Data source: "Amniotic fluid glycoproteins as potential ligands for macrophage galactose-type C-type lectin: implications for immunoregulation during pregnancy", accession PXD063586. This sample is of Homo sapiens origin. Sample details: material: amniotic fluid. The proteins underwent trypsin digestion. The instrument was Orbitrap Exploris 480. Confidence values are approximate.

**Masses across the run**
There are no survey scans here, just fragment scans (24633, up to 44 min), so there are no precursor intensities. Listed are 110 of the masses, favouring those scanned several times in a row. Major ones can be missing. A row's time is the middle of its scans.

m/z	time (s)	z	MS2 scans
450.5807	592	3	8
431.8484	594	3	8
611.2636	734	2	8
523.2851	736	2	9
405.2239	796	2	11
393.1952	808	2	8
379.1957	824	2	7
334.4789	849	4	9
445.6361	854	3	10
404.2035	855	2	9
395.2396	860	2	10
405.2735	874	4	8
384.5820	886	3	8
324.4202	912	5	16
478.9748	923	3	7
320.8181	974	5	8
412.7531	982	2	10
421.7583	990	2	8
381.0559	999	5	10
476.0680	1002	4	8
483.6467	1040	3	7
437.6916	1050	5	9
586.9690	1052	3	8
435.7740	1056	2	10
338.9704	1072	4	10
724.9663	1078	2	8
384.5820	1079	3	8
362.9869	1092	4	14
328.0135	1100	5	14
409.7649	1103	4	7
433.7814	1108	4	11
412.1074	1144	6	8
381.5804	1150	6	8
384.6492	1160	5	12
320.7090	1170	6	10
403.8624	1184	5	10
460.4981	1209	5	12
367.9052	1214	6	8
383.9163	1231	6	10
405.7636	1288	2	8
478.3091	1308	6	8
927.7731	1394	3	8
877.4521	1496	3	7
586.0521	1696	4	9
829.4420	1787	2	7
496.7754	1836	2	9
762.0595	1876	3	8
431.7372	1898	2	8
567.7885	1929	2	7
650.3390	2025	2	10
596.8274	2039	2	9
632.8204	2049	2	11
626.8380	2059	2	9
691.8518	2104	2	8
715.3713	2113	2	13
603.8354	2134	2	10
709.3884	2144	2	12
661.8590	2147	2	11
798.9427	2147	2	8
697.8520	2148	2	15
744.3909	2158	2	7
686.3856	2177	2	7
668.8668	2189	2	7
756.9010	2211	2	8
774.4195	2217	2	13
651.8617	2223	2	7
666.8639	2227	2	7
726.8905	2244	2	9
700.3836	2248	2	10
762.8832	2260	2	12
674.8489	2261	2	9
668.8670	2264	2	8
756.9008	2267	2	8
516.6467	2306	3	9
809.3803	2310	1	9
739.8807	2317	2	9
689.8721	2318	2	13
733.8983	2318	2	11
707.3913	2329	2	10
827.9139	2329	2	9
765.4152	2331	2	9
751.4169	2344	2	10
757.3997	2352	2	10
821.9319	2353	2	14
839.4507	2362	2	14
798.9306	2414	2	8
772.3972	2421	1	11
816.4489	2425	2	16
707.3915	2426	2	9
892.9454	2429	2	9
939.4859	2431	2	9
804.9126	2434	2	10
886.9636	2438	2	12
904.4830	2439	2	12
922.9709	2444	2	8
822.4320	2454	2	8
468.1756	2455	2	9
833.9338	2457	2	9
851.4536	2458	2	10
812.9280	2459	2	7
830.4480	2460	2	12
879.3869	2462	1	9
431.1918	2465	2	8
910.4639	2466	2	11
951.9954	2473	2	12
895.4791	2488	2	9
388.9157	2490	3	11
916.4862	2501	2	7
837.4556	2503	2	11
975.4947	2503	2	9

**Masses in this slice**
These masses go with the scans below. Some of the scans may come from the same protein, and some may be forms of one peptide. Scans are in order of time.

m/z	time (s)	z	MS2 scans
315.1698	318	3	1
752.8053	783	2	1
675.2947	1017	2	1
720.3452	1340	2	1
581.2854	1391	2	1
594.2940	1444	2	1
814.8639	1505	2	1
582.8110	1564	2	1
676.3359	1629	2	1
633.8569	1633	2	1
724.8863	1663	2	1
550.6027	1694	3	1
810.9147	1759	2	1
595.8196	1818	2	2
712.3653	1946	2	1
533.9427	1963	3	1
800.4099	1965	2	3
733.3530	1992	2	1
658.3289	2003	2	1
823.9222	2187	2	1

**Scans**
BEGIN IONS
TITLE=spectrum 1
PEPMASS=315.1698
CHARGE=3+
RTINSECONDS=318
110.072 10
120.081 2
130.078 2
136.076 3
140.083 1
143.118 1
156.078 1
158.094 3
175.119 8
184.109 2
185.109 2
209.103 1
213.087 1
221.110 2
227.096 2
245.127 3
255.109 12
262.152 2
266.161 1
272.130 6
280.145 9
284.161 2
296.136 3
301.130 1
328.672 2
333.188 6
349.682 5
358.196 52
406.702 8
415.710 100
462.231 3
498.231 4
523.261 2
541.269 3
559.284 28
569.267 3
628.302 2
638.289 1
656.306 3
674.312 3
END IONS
Explained peaks:
175.12  y1 +R
262.15  y2 +S
333.19  y3 +A
462.23  y4 +E
559.28  y5 +P
280.15  y5++
358.20  y6++ +R
415.71  y7++ +D
158.09  y1-NH3
245.13  y2-NH3
541.27  y5-H2O
349.68  y6-NH3++
406.70  y7-H2O++
184.11  b3-H2O++
498.23  int(DRPE)
Possible sequences:
  IDRPEASR, probability 0.99
Source protein: von Willebrand factor (VWF, P04275)

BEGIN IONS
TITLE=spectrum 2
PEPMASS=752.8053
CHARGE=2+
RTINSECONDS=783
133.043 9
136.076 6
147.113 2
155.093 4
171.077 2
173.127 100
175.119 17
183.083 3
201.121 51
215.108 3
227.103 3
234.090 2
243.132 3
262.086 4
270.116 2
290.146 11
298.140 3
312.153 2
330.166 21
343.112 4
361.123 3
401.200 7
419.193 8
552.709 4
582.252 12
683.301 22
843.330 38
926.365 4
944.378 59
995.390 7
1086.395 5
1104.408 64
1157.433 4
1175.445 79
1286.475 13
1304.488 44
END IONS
Explained peaks:
175.12  y1 +R
290.15  y2 +D
419.19  y3 +E
582.25  y4 +Y
683.30  y5 +T
843.33  y6 +C(cam)
944.38  y7 +T
1104.41  y8 +C(cam)
552.71  y8++
1175.45  y9 +A
1304.49  y10 +E
201.12  b2 +SL
330.17  b3 +E
401.20  b4 +A
926.37  y7-H2O
1086.40  y8-H2O
1157.43  y9-H2O
1286.48  y10-H2O
312.15  b3-H2O
173.13  a2
234.09  int(C(cam)T-CO)
243.13  int(LE)
262.09  int(C(cam)T)
133.04  immonium C(cam)
136.08  immonium Y
Possible sequences:
  SLEAC(cam)TC(cam)TYEDR, probability 0.99
Source protein: Mucin-5B (MUC5B, Q9HC84)

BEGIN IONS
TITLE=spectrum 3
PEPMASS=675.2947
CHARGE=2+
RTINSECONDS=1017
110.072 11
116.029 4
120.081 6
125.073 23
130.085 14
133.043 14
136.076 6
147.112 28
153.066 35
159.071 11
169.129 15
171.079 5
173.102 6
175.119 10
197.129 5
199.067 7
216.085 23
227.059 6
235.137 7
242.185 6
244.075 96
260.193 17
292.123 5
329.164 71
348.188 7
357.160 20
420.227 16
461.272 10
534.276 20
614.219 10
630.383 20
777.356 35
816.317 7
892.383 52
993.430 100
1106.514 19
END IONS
Explained peaks:
147.11  y1 +K
260.19  y2 +L
420.23  y3 +C(cam)
534.28  y4 +N
777.36  y6 +NE
892.38  y7 +D
993.43  y8 +T
1106.51  y9 +L
244.08  b2 +(+26)-C(cam)G
357.16  b3 +L
816.32  b7
130.09  y1-NH3
242.19  y2-H2O
329.16  a3
133.04  immonium C(cam)
Possible sequences:
  (+26)-C(cam)GLTDNENC(cam)LK, probability 0.90
Source protein: Mucin-5B (MUC5B, Q9HC84)

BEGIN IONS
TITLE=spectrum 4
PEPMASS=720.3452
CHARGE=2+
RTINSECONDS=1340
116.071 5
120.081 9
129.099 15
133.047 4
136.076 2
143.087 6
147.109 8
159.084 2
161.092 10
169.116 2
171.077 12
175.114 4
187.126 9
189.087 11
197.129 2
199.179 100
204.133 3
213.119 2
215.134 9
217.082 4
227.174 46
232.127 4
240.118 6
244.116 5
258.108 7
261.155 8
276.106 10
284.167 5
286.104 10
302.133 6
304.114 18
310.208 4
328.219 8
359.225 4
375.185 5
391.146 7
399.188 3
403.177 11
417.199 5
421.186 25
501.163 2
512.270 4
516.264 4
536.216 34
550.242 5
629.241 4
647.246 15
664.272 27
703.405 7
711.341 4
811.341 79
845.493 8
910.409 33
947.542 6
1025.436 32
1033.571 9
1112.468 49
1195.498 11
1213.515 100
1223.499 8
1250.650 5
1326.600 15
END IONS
Explained peaks:
261.16  y2 +NK
421.19  y3 +C(cam)
536.22  y4 +D
664.27  y5 +Q
811.34  y6 +F
910.41  y7 +V
1025.44  y8 +D
1112.47  y9 +S
1213.52  y10 +T
1326.60  y11 +L
227.17  b2 +IL
328.22  b3 +T
403.18  y3-H2O
647.25  y5-NH3
1195.50  y10-H2O
512.27  b5-H2O
199.18  a2
711.34  parent-H2O++
161.09  int(TS-CO)
171.08  int(TS-H2O)
189.09  int(TS)
286.10  int(TSD-H2O)
302.13  int(SDV)
304.11  int(TSD)
417.20  int(LTSD)
120.08  immonium F
Possible sequences:
  ILTSDVFQDC(cam)NK, probability 0.99
Source protein: von Willebrand factor (VWF, P04275)

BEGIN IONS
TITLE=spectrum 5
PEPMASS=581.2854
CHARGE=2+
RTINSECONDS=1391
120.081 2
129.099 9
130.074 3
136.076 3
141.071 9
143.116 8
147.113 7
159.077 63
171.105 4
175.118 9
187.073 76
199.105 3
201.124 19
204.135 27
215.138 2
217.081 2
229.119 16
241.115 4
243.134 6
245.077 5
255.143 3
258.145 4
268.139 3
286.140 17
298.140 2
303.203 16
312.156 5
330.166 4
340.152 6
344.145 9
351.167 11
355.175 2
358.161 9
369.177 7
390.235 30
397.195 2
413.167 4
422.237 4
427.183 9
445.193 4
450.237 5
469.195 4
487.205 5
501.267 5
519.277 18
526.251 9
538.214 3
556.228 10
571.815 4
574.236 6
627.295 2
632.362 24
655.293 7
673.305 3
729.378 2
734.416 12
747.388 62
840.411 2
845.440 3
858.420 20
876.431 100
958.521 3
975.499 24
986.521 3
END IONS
Explained peaks:
147.11  y1 +K
204.14  y2 +G
303.20  y3 +V
390.24  y4 +S
519.28  y5 +E
632.36  y6 +L
747.39  y7 +D
876.43  y8 +E
975.50  y9 +V
187.07  b2 +DA
286.14  b3 +V
501.27  y5-H2O
729.38  y7-H2O
858.42  y8-H2O
159.08  a2
258.15  a3
201.12  int(VE-CO)
215.14  int(LE-CO)
217.08  int(ES)
229.12  int(VE)
243.13  int(LE)
245.08  int(ED)
312.16  int(LES-H2O)
330.17  int(LES)
340.15  int(EDL-H2O)
344.15  int(VED)
358.16  int(EDL)
445.19  int(DLES)
487.21  int(EDLE)
Possible sequences:
  DAVEDLESVGK, probability 0.99
Source protein: Dermcidin (DCD, P81605), a common contaminant

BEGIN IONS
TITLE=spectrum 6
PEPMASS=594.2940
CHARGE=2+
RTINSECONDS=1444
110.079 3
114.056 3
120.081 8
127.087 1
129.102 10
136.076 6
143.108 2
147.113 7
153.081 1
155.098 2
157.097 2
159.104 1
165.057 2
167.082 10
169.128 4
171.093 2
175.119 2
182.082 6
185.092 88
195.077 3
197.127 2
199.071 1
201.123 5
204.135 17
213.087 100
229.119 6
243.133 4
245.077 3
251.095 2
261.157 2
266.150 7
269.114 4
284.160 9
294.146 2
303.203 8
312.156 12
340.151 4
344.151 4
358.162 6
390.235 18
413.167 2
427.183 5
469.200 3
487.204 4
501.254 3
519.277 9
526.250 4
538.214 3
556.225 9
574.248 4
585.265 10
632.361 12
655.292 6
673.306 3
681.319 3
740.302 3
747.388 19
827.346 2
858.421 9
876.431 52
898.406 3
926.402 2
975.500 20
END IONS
Against scan 5, the neutral mass is about 26.02 Da heavier. The peaks in common include scan 5's y2, y3, y4, y5, y6, y7, y8 and y9. Shifted by that mass: that scan's b2 to 213.09, b3 to 312.16.
Explained peaks:
147.11  y1 +K
204.14  y2 +G
303.20  y3 +V
390.24  y4 +S
519.28  y5 +E
632.36  y6 +L
747.39  y7 +D
876.43  y8 +E
975.50  y9 +V
213.09  b2 +(+26)-DA
312.16  b3 +V
556.23  b5 +ED
129.10  y1-H2O
858.42  y8-H2O
195.08  b2-H2O
294.15  b3-H2O
538.21  b5-H2O
114.06  a1
185.09  a2
284.16  a3
157.10  int(VG)
201.12  int(VE-CO)
229.12  int(VE)
243.13  int(LE)
245.08  int(ED)
340.15  int(EDL-H2O)
358.16  int(EDL)
487.20  int(EDLE)
Possible sequences:
  (+26)-DAVEDLESVGK, probability 0.75
Source protein: Dermcidin (DCD, P81605), a common contaminant, if the peptide is right

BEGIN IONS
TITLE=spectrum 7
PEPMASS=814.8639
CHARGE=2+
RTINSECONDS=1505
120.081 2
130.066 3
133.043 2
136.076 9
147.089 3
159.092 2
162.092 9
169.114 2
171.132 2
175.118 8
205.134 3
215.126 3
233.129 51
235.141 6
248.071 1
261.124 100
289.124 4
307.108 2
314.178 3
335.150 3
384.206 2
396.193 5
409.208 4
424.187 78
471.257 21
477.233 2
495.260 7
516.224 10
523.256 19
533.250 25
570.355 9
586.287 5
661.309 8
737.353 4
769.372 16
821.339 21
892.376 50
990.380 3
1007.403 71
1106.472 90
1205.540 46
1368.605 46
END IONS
Explained peaks:
175.12  y1 +R
335.15  y2 +C(cam)
533.25  y4 +PT
661.31  y5 +Q
821.34  y6 +C(cam)
892.38  y7 +A
1007.40  y8 +D
1106.47  y9 +V
1205.54  y10 +V
1368.61  y11 +Y
261.12  b2 +(+26)-YA
424.19  b3 +Y
523.26  b4 +V
737.35  b6 +VD
516.22  y4-NH3
990.38  y8-NH3
162.09  a1
233.13  a2
396.19  a3
495.26  a4
477.23  int(YVVD)
133.04  immonium C(cam)
136.08  immonium Y
Possible sequences:
  (+26)-YAYVVDAC(cam)QPTC(cam)R, probability 0.85
Source protein: Mucin-5B (MUC5B, Q9HC84)

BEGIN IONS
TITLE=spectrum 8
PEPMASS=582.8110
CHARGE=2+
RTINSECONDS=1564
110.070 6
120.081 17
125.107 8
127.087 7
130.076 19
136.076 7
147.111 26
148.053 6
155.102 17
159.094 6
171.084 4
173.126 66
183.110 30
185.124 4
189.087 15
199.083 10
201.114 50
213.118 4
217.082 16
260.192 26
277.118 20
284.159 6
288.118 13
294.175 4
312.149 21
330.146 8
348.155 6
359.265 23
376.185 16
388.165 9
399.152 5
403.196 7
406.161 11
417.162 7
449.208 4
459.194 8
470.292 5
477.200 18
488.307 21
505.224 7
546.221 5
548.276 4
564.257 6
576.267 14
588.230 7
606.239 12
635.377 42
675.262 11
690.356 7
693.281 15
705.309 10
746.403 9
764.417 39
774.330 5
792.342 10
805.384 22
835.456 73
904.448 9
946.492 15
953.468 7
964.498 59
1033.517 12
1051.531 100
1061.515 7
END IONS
Explained peaks:
147.11  y1 +K
359.27  y3 +VL
488.31  y4 +E
635.38  y5 +F
764.42  y6 +E
835.46  y7 +A
964.50  y8 +E
1051.53  y9 +S
470.29  y4-H2O
746.40  y6-H2O
946.49  y8-H2O
1033.52  y9-H2O
183.11  b2-H2O
173.13  a2
189.09  int(SE-CO)
217.08  int(SE)
277.12  int(EF)
288.12  int(SEA)
330.15  int(AEF-H2O)
348.16  int(AEF)
376.19  int(FEV)
406.16  int(EFE)
417.16  int(SEAE)
477.20  int(EAEF)
120.08  immonium F
Possible sequences:
  LSEAEFEVLK, probability 0.99
Source protein: von Willebrand factor (VWF, P04275)

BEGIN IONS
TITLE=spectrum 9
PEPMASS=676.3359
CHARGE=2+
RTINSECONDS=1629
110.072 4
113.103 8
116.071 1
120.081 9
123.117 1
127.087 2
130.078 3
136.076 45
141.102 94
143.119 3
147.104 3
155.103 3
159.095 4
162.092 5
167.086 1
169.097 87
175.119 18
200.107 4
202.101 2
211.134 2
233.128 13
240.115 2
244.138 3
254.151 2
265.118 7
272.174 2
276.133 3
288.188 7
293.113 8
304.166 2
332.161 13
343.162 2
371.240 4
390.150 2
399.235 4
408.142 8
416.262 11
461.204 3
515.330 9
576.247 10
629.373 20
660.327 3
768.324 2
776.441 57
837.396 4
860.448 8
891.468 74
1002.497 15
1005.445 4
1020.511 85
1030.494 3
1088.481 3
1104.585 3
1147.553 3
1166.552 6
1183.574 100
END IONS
Explained peaks:
175.12  y1 +R
416.26  y3 +QL
515.33  y4 +V
629.37  y5 +N
776.44  y6 +F
891.47  y7 +D
1020.51  y8 +E
1183.57  y9 +Y
169.10  b2 +(+26)-AA
332.16  b3 +Y
461.20  b4 +E
399.24  y3-NH3
1002.50  y8-H2O
1166.55  y9-NH3
141.10  a2
304.17  a3
265.12  int(YE-CO)
293.11  int(YE)
408.14  int(YED)
120.08  immonium F
136.08  immonium Y
Possible sequences:
  (+26)-AAYEDFNVQLR, probability 0.85
Source protein: Mucin-5B (MUC5B, Q9HC84)

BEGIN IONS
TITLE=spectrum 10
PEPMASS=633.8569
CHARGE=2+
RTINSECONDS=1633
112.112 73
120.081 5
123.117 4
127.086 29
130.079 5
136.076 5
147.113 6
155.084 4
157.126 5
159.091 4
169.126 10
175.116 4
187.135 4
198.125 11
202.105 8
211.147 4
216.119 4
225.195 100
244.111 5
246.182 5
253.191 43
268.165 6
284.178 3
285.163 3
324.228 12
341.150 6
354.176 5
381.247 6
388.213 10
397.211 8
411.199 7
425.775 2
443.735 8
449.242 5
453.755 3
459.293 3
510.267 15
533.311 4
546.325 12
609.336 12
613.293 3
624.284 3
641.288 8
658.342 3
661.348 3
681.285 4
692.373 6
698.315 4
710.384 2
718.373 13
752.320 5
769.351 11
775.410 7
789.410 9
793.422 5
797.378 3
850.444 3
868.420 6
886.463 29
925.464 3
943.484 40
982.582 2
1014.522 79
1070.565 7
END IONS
Explained peaks:
147.11  y1 +K
246.18  y2 +V
459.29  y4 +NV
546.33  y5 +S
661.35  y6 +D
718.37  y7 +G
789.41  y8 +A
886.46  y9 +P
443.74  y9++
943.48  y10 +G
1014.52  y11 +A
253.19  b2 +(+26)-IL
324.23  b3 +A
381.25  b4 +G
112.11  a1
225.20  a2
Possible sequences:
  (+26)-ILAGPAGDSNVVK, probability 0.80
Source protein: von Willebrand factor (VWF, P04275), if the peptide is right

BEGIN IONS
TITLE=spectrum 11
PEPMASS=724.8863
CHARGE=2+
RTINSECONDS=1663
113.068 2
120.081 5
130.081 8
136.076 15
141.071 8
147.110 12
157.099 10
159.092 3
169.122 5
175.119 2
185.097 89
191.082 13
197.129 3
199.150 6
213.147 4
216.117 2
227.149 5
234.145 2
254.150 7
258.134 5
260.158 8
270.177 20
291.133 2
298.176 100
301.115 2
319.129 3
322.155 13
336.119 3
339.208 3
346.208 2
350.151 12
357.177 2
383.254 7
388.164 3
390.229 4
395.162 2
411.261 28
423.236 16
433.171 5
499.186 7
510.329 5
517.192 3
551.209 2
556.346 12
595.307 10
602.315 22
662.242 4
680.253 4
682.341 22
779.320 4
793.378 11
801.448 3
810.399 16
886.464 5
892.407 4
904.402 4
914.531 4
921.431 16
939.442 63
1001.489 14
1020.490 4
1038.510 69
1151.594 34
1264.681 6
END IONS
Explained peaks:
147.11  y1 +K
595.31  y5
682.34  y6 +S
810.40  y7 +Q
939.44  y8 +E
1038.51  y9 +V
1151.59  y10 +L
1264.68  y11 +L
298.18  b3 +(+26)-TGL
411.26  b4 +L
510.33  b5 +V
793.38  y7-NH3
921.43  y8-H2O
157.10  a2
336.12  int(GDY)
357.18  int(VEQ)
136.08  immonium Y
Possible sequences:
  (+26)-TGLLVEQSGDYIK, probability 0.85
Source protein: Mucin-5B (MUC5B, Q9HC84)

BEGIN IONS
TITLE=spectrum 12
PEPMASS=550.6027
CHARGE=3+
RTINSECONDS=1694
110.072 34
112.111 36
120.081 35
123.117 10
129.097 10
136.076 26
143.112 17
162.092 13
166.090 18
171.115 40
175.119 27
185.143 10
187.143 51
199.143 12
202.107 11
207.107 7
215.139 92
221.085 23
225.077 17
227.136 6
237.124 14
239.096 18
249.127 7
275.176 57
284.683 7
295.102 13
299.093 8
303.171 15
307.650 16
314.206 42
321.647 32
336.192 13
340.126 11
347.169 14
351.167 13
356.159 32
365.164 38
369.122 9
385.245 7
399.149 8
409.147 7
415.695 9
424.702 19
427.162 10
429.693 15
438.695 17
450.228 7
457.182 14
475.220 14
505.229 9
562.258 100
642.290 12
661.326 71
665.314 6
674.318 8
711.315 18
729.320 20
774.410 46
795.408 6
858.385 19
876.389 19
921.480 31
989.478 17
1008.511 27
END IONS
Explained peaks:
175.12  y1 +R
347.17  y3 +GD
562.26  y5 +SQ
661.33  y6 +V
774.41  y7 +L
921.48  y8 +F
1008.51  y9 +S
674.32  y12++ +SDH
303.17  b2 +(+26)-YL
505.23  b4 +SD
642.29  b5 +H
321.65  b5++
729.32  b6 +S
365.16  b6++
876.39  b7 +F
438.70  b7++
989.48  b8 +L
665.31  y12-H2O++
711.32  b6-H2O
356.16  b6-H2O++
858.39  b7-H2O
429.69  b7-H2O++
162.09  a1
275.18  a2
340.13  int(SDH)
110.07  immonium H
120.08  immonium F
136.08  immonium Y
Possible sequences:
  (+26)-YLSDHSFLVSQGDR, probability 0.70
Source protein: von Willebrand factor (VWF, P04275), if the peptide is right

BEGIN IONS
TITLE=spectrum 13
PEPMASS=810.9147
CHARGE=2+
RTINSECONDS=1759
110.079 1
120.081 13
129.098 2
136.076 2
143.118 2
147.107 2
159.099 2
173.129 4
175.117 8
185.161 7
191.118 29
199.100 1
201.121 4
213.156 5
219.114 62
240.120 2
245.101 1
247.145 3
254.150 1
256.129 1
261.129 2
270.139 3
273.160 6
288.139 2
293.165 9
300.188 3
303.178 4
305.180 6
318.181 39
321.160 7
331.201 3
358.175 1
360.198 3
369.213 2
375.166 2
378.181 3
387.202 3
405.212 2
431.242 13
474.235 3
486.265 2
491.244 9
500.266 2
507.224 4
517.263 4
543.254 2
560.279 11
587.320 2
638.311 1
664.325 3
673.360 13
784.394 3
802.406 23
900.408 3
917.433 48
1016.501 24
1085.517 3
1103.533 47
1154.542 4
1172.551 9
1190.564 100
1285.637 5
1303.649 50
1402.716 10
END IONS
Explained peaks:
175.12  y1 +R
303.18  y2 +Q
560.28  y4 +EQ
673.36  y5 +L
802.41  y6 +E
917.43  y7 +D
1016.50  y8 +V
1103.53  y9 +S
1190.56  y10 +S
1303.65  y11 +L
1402.72  y12 +V
219.11  b2 +AF
318.18  b3 +V
543.25  y4-NH3
784.39  y6-H2O
900.41  y7-NH3
1085.52  y9-H2O
1172.55  y10-H2O
1285.64  y11-H2O
587.32  b6-H2O
191.12  a2
173.13  int(LS-CO)
201.12  int(LS)
247.15  int(FV)
120.08  immonium F
Possible sequences:
  AFVLSSVDELEQQR, probability 0.99
Source protein: von Willebrand factor (VWF, P04275)

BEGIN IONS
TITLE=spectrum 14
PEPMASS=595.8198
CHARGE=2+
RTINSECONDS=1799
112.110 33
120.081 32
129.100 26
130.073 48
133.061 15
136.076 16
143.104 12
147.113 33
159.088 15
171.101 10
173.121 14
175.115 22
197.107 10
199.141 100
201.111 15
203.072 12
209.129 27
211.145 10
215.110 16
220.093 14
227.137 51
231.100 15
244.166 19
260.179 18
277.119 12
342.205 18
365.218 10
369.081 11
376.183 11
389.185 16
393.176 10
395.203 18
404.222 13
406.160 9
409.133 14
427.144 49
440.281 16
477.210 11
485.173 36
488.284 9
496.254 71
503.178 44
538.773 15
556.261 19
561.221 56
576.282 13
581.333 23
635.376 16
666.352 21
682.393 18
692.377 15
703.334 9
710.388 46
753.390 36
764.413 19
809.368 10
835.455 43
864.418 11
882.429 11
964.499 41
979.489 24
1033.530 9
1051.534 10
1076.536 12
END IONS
Against scan 8, this peptide measures about 26.02 Da heavier. Shared peaks include scan 8's y1, y5, y6, y7, y8 and y9.
Explained peaks:
147.11  y1 +K
635.38  y5
764.41  y6 +E
835.46  y7 +A
964.50  y8 +E
1051.53  y9 +S
227.14  b2 +(+26)-LS
556.26  b5 +EAE
703.33  b6 +F
1033.53  y9-H2O
209.13  b2-H2O
112.11  a1
199.14  a2
376.18  int(FEV)
406.16  int(EFE)
120.08  immonium F
Possible sequences:
  (+26)-LSEAEFEVLK, probability 0.80
Source protein: von Willebrand factor (VWF, P04275), if the peptide is right

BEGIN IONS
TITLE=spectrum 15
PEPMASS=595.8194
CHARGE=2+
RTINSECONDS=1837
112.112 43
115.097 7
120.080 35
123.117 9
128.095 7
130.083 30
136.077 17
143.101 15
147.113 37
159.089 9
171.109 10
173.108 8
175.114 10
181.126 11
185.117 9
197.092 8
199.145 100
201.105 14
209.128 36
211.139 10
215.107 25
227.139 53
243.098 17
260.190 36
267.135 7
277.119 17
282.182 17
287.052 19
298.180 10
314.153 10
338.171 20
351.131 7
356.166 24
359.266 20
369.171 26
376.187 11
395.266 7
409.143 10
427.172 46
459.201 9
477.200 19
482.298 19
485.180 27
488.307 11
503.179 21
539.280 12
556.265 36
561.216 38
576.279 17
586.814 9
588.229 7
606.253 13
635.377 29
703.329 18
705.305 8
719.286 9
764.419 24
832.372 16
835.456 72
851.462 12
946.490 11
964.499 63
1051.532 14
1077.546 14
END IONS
Against scan 8, the neutral mass is about 26.02 Da heavier. The peaks in common include scan 8's y1, y3, y4, y5, y6, y7, y8 and y9.
Explained peaks:
147.11  y1 +K
359.27  y3 +VL
488.31  y4 +E
635.38  y5 +F
764.42  y6 +E
835.46  y7 +A
964.50  y8 +E
1051.53  y9 +S
227.14  b2 +(+26)-LS
556.27  b5 +EAE
703.33  b6 +F
832.37  b7 +E
946.49  y8-H2O
209.13  b2-H2O
338.17  b3-H2O
112.11  a1
199.15  a2
586.81  parent-H2O++
277.12  int(EF)
376.19  int(FEV)
477.20  int(EAEF)
120.08  immonium F
Possible sequences:
  (+26)-LSEAEFEVLK, probability 0.80
Source protein: von Willebrand factor (VWF, P04275), if the peptide is right

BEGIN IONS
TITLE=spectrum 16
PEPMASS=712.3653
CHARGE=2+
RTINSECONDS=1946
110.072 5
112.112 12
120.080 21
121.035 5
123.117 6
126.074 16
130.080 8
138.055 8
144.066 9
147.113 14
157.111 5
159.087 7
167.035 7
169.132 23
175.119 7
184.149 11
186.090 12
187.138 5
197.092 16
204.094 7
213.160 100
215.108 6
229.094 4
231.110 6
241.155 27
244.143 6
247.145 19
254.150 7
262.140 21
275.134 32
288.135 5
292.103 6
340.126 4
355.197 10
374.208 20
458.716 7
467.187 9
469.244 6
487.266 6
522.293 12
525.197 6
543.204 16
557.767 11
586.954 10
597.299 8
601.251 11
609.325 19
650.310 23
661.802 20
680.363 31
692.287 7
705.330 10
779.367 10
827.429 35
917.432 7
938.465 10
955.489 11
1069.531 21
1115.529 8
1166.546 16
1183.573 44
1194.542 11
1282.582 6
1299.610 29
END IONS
Explained peaks:
147.11  y1 +K
262.14  y2 +D
522.29  y4 +FI
609.33  y5 +S
680.36  y6 +A
827.43  y7 +F
955.49  y8 +Q
1069.53  y9 +N
1183.57  y10 +N
241.16  b2 +(+26)-TL
355.20  b3 +N
469.24  b4 +N
597.30  b5 +Q
938.47  y8-NH3
1166.55  y10-NH3
213.16  a2
229.09  int(NN)
120.08  immonium F
Possible sequences:
  (+26)-TLNNQFASFIDK, probability 0.75
Source protein: Keratin, type II cytoskeletal 78 (KRT78, Q8N1N4) (or a close relative), a common contaminant, if the peptide is right

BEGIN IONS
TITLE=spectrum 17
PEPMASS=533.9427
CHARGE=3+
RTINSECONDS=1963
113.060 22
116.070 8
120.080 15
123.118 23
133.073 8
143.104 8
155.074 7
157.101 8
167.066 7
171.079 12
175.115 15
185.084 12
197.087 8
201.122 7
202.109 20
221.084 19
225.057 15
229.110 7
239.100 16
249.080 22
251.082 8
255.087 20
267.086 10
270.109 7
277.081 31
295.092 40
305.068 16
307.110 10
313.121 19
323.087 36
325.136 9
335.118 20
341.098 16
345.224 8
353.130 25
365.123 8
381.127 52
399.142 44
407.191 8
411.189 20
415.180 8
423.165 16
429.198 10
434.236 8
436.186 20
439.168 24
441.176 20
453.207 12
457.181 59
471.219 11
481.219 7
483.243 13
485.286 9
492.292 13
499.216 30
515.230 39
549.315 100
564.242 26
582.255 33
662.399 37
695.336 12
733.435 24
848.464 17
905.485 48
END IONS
Explained peaks:
345.22  y3 +AVR
492.29  y4 +F
549.32  y5 +G
662.40  y6 +L
733.44  y7 +A
848.46  y8 +D
905.49  y9 +G
270.11  b3 +(+26)-EGG
582.26  b6 +PSQ
695.34  b7 +I
436.19  b5-H2O
564.24  b6-H2O
120.08  immonium F
Possible sequences:
  (+26)-EGGPSQIGDALGFAVR, probability 0.80
Source protein: von Willebrand factor (VWF, P04275), if the peptide is right

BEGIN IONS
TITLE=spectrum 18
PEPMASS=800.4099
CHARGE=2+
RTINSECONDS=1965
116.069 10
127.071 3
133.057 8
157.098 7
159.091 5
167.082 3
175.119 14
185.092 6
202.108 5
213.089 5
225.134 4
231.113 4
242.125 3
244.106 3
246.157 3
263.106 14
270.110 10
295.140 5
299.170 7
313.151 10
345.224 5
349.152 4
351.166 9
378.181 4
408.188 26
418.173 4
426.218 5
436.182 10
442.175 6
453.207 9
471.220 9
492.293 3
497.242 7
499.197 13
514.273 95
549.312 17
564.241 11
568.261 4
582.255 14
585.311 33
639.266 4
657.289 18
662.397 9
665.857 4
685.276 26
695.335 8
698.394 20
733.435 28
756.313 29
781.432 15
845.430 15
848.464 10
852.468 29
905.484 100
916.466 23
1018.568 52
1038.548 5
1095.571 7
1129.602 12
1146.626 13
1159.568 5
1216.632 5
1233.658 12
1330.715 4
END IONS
Explained peaks:
175.12  y1 +R
345.22  y3 +AV
492.29  y4 +F
549.31  y5 +G
662.40  y6 +L
733.44  y7 +A
848.46  y8 +D
905.48  y9 +G
1018.57  y10 +I
1146.63  y11 +Q
1233.66  y12 +S
1330.72  y13 +P
665.86  y13++
213.09  b2 +(+26)-EG
270.11  b3 +G
582.26  b6 +PSQ
695.34  b7 +I
1129.60  y11-NH3
1216.63  y12-NH3
349.15  b4-H2O
436.18  b5-H2O
564.24  b6-H2O
185.09  a2
295.14  int(PSQ-H2O)
299.17  int(QIG)
313.15  int(PSQ)
Possible sequences:
  (+26)-EGGPSQIGDALGFAVR, probability 0.85
Source protein: von Willebrand factor (VWF, P04275)

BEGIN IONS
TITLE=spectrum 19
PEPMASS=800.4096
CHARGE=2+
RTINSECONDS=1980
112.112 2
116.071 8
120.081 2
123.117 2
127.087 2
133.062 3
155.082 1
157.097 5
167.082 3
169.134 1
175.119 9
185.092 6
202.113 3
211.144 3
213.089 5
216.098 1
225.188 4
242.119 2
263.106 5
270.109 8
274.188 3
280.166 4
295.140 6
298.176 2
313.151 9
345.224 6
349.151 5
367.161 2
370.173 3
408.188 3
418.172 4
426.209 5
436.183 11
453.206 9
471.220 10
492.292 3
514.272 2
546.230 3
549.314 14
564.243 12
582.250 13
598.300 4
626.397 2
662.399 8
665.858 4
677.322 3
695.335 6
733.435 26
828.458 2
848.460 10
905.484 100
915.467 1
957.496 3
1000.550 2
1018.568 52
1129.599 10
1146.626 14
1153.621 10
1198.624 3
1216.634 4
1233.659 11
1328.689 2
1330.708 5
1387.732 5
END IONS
The same precursor as scan 18 and at about the same time. Recurring here: scan 18's y7, y8, y9, y10, y11, y12, y13 and y13++.
Explained peaks:
175.12  y1 +R
274.19  y2 +V
345.22  y3 +A
492.29  y4 +F
549.31  y5 +G
662.40  y6 +L
733.44  y7 +A
848.46  y8 +D
905.48  y9 +G
1018.57  y10 +I
1146.63  y11 +Q
1233.66  y12 +S
1330.71  y13 +P
665.86  y13++
1387.73  y14 +G
213.09  b2 +(+26)-EG
270.11  b3 +G
367.16  b4 +P
582.25  b6 +SQ
695.34  b7 +I
1000.55  y10-H2O
1129.60  y11-NH3
1216.63  y12-NH3
349.15  b4-H2O
436.18  b5-H2O
564.24  b6-H2O
677.32  b7-H2O
185.09  a2
127.09  int(GP-CO)
155.08  int(GP)
216.10  int(SQ)
295.14  int(PSQ-H2O)
313.15  int(PSQ)
370.17  int(GPSQ)
120.08  immonium F
Possible sequences:
  (+26)-EGGPSQIGDALGFAVR, probability 0.85
Source protein: von Willebrand factor (VWF, P04275)

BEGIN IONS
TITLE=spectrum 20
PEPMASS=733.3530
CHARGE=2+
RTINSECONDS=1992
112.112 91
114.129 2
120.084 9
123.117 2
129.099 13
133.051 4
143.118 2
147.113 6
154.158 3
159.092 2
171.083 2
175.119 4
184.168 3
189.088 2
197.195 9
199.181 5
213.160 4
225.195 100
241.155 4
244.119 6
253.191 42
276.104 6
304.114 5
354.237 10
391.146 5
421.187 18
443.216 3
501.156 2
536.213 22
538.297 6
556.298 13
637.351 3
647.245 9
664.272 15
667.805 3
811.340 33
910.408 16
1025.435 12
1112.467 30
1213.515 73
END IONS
Against scan 4, this peptide measures about 26.02 Da heavier. The peaks in common include scan 4's y3, y4, y5, y6, y7, y8, y9 and y10. Moved by the same mass: that scan's b2 to 253.19, b3 to 354.24.
Explained peaks:
147.11  y1 +K
421.19  y3 +C(cam)N
536.21  y4 +D
664.27  y5 +Q
811.34  y6 +F
910.41  y7 +V
1025.44  y8 +D
1112.47  y9 +S
1213.52  y10 +T
253.19  b2 +(+26)-IL
354.24  b3 +T
556.30  b5 +SD
647.25  y5-NH3
637.35  b6-H2O
112.11  a1
225.20  a2
189.09  int(TS)
304.11  int(TSD)
Possible sequences:
  (+26)-ILTSDVFQDC(cam)NK, probability 0.85
Source protein: von Willebrand factor (VWF, P04275)

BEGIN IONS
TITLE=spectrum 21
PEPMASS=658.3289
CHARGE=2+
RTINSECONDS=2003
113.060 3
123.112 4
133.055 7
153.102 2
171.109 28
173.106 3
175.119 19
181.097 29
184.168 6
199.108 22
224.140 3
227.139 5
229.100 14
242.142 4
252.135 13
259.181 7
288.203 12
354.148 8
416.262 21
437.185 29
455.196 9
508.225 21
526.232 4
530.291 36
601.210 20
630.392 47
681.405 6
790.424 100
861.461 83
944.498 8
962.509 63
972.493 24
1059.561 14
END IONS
Explained peaks:
175.12  y1 +R
288.20  y2 +L
416.26  y3 +Q
630.39  y5 +TI
790.42  y6 +C(cam)
861.46  y7 +A
962.51  y8 +T
1059.56  y9 +P
354.15  b3 +C(pyrocam)LP
455.20  b4 +T
526.23  b5 +A
944.50  y8-H2O
437.19  b4-H2O
508.23  b5-H2O
229.10  a2
181.10  int(PT-H2O)
199.11  int(PT)
Possible sequences:
  C(pyrocam)LPTAC(cam)TIQLR, probability 0.75
Source protein: von Willebrand factor (VWF, P04275), if the peptide is right

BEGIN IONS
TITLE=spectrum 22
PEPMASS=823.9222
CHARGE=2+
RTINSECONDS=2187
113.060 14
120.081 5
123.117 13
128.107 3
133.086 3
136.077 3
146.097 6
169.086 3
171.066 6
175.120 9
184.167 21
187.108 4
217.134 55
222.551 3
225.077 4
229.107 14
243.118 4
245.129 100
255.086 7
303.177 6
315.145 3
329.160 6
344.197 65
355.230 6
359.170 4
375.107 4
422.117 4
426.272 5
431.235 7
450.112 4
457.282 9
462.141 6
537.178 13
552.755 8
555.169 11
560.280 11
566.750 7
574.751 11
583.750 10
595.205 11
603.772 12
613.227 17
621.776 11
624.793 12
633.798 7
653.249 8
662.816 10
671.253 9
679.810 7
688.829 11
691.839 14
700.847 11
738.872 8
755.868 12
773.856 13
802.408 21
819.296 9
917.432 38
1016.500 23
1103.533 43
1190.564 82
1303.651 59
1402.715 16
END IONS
Relative to scan 13, this peptide measures about 26.01 Da heavier. Shared peaks include scan 13's y4, y6, y7, y8, y9, y10, y11 and y12. Moved by the same mass: that scan's b2 to 245.13, b3 to 344.20.
Explained peaks:
175.12  y1 +R
303.18  y2 +Q
431.24  y3 +Q
560.28  y4 +E
802.41  y6 +EL
917.43  y7 +D
1016.50  y8 +V
1103.53  y9 +S
1190.56  y10 +S
1303.65  y11 +L
1402.72  y12 +V
245.13  b2 +(+26)-AF
344.20  b3 +V
457.28  b4 +L
217.13  a2
187.11  int(SV)
120.08  immonium F
Possible sequences:
  (+26)-AFVLSSVDELEQQR, probability 0.80
Source protein: von Willebrand factor (VWF, P04275), if the peptide is right

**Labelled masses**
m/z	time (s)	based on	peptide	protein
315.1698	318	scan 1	IDRPEASR	VWF
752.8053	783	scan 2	SLEAC(cam)TC(cam)TYEDR	MUC5B
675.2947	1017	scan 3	(+26)-C(cam)GLTDNENC(cam)LK	MUC5B
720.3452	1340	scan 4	ILTSDVFQDC(cam)NK	VWF
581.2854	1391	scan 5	DAVEDLESVGK	DCD, a contaminant
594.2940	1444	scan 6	(+26)-DAVEDLESVGK (uncertain)	DCD, a contaminant, if the peptide is right
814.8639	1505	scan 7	(+26)-YAYVVDAC(cam)QPTC(cam)R	MUC5B
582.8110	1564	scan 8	LSEAEFEVLK	VWF
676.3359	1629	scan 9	(+26)-AAYEDFNVQLR	MUC5B
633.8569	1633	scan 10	(+26)-ILAGPAGDSNVVK (uncertain)	VWF, if the peptide is right
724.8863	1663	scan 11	(+26)-TGLLVEQSGDYIK	MUC5B
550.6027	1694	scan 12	(+26)-YLSDHSFLVSQGDR (uncertain)	VWF, if the peptide is right
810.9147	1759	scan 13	AFVLSSVDELEQQR	VWF
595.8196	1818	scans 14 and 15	(+26)-LSEAEFEVLK (uncertain)	VWF, if the peptide is right
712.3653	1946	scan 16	(+26)-TLNNQFASFIDK (uncertain)	KRT78 (or a close relative), a contaminant, if the peptide is right
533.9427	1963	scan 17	(+26)-EGGPSQIGDALGFAVR (uncertain)	VWF, if the peptide is right
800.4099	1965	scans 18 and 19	(+26)-EGGPSQIGDALGFAVR	VWF
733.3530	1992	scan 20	(+26)-ILTSDVFQDC(cam)NK	VWF
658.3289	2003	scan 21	C(pyrocam)LPTAC(cam)TIQLR (uncertain)	VWF, if the peptide is right
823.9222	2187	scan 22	(+26)-AFVLSSVDELEQQR (uncertain)	VWF, if the peptide is right

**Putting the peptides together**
- Scans 1, 4, 8, 13, 18, 19 and 20: 5 peptides of von Willebrand factor (VWF, P04275). These scans cover residues 1062-1073, 1288-1297, 1372-1379, 1437-1450 and 1764-1779 of its 2813 residues. Scans 10, 12, 14, 15, 17, 21 and 22 may belong here too.
- Scans 2, 3, 7, 9 and 11: 5 peptides of Mucin-5B (MUC5B, Q9HC84). These scans cover residues 109-119, 162-174, 469-479, 701-713 and 1255-1266 of its 5762 residues.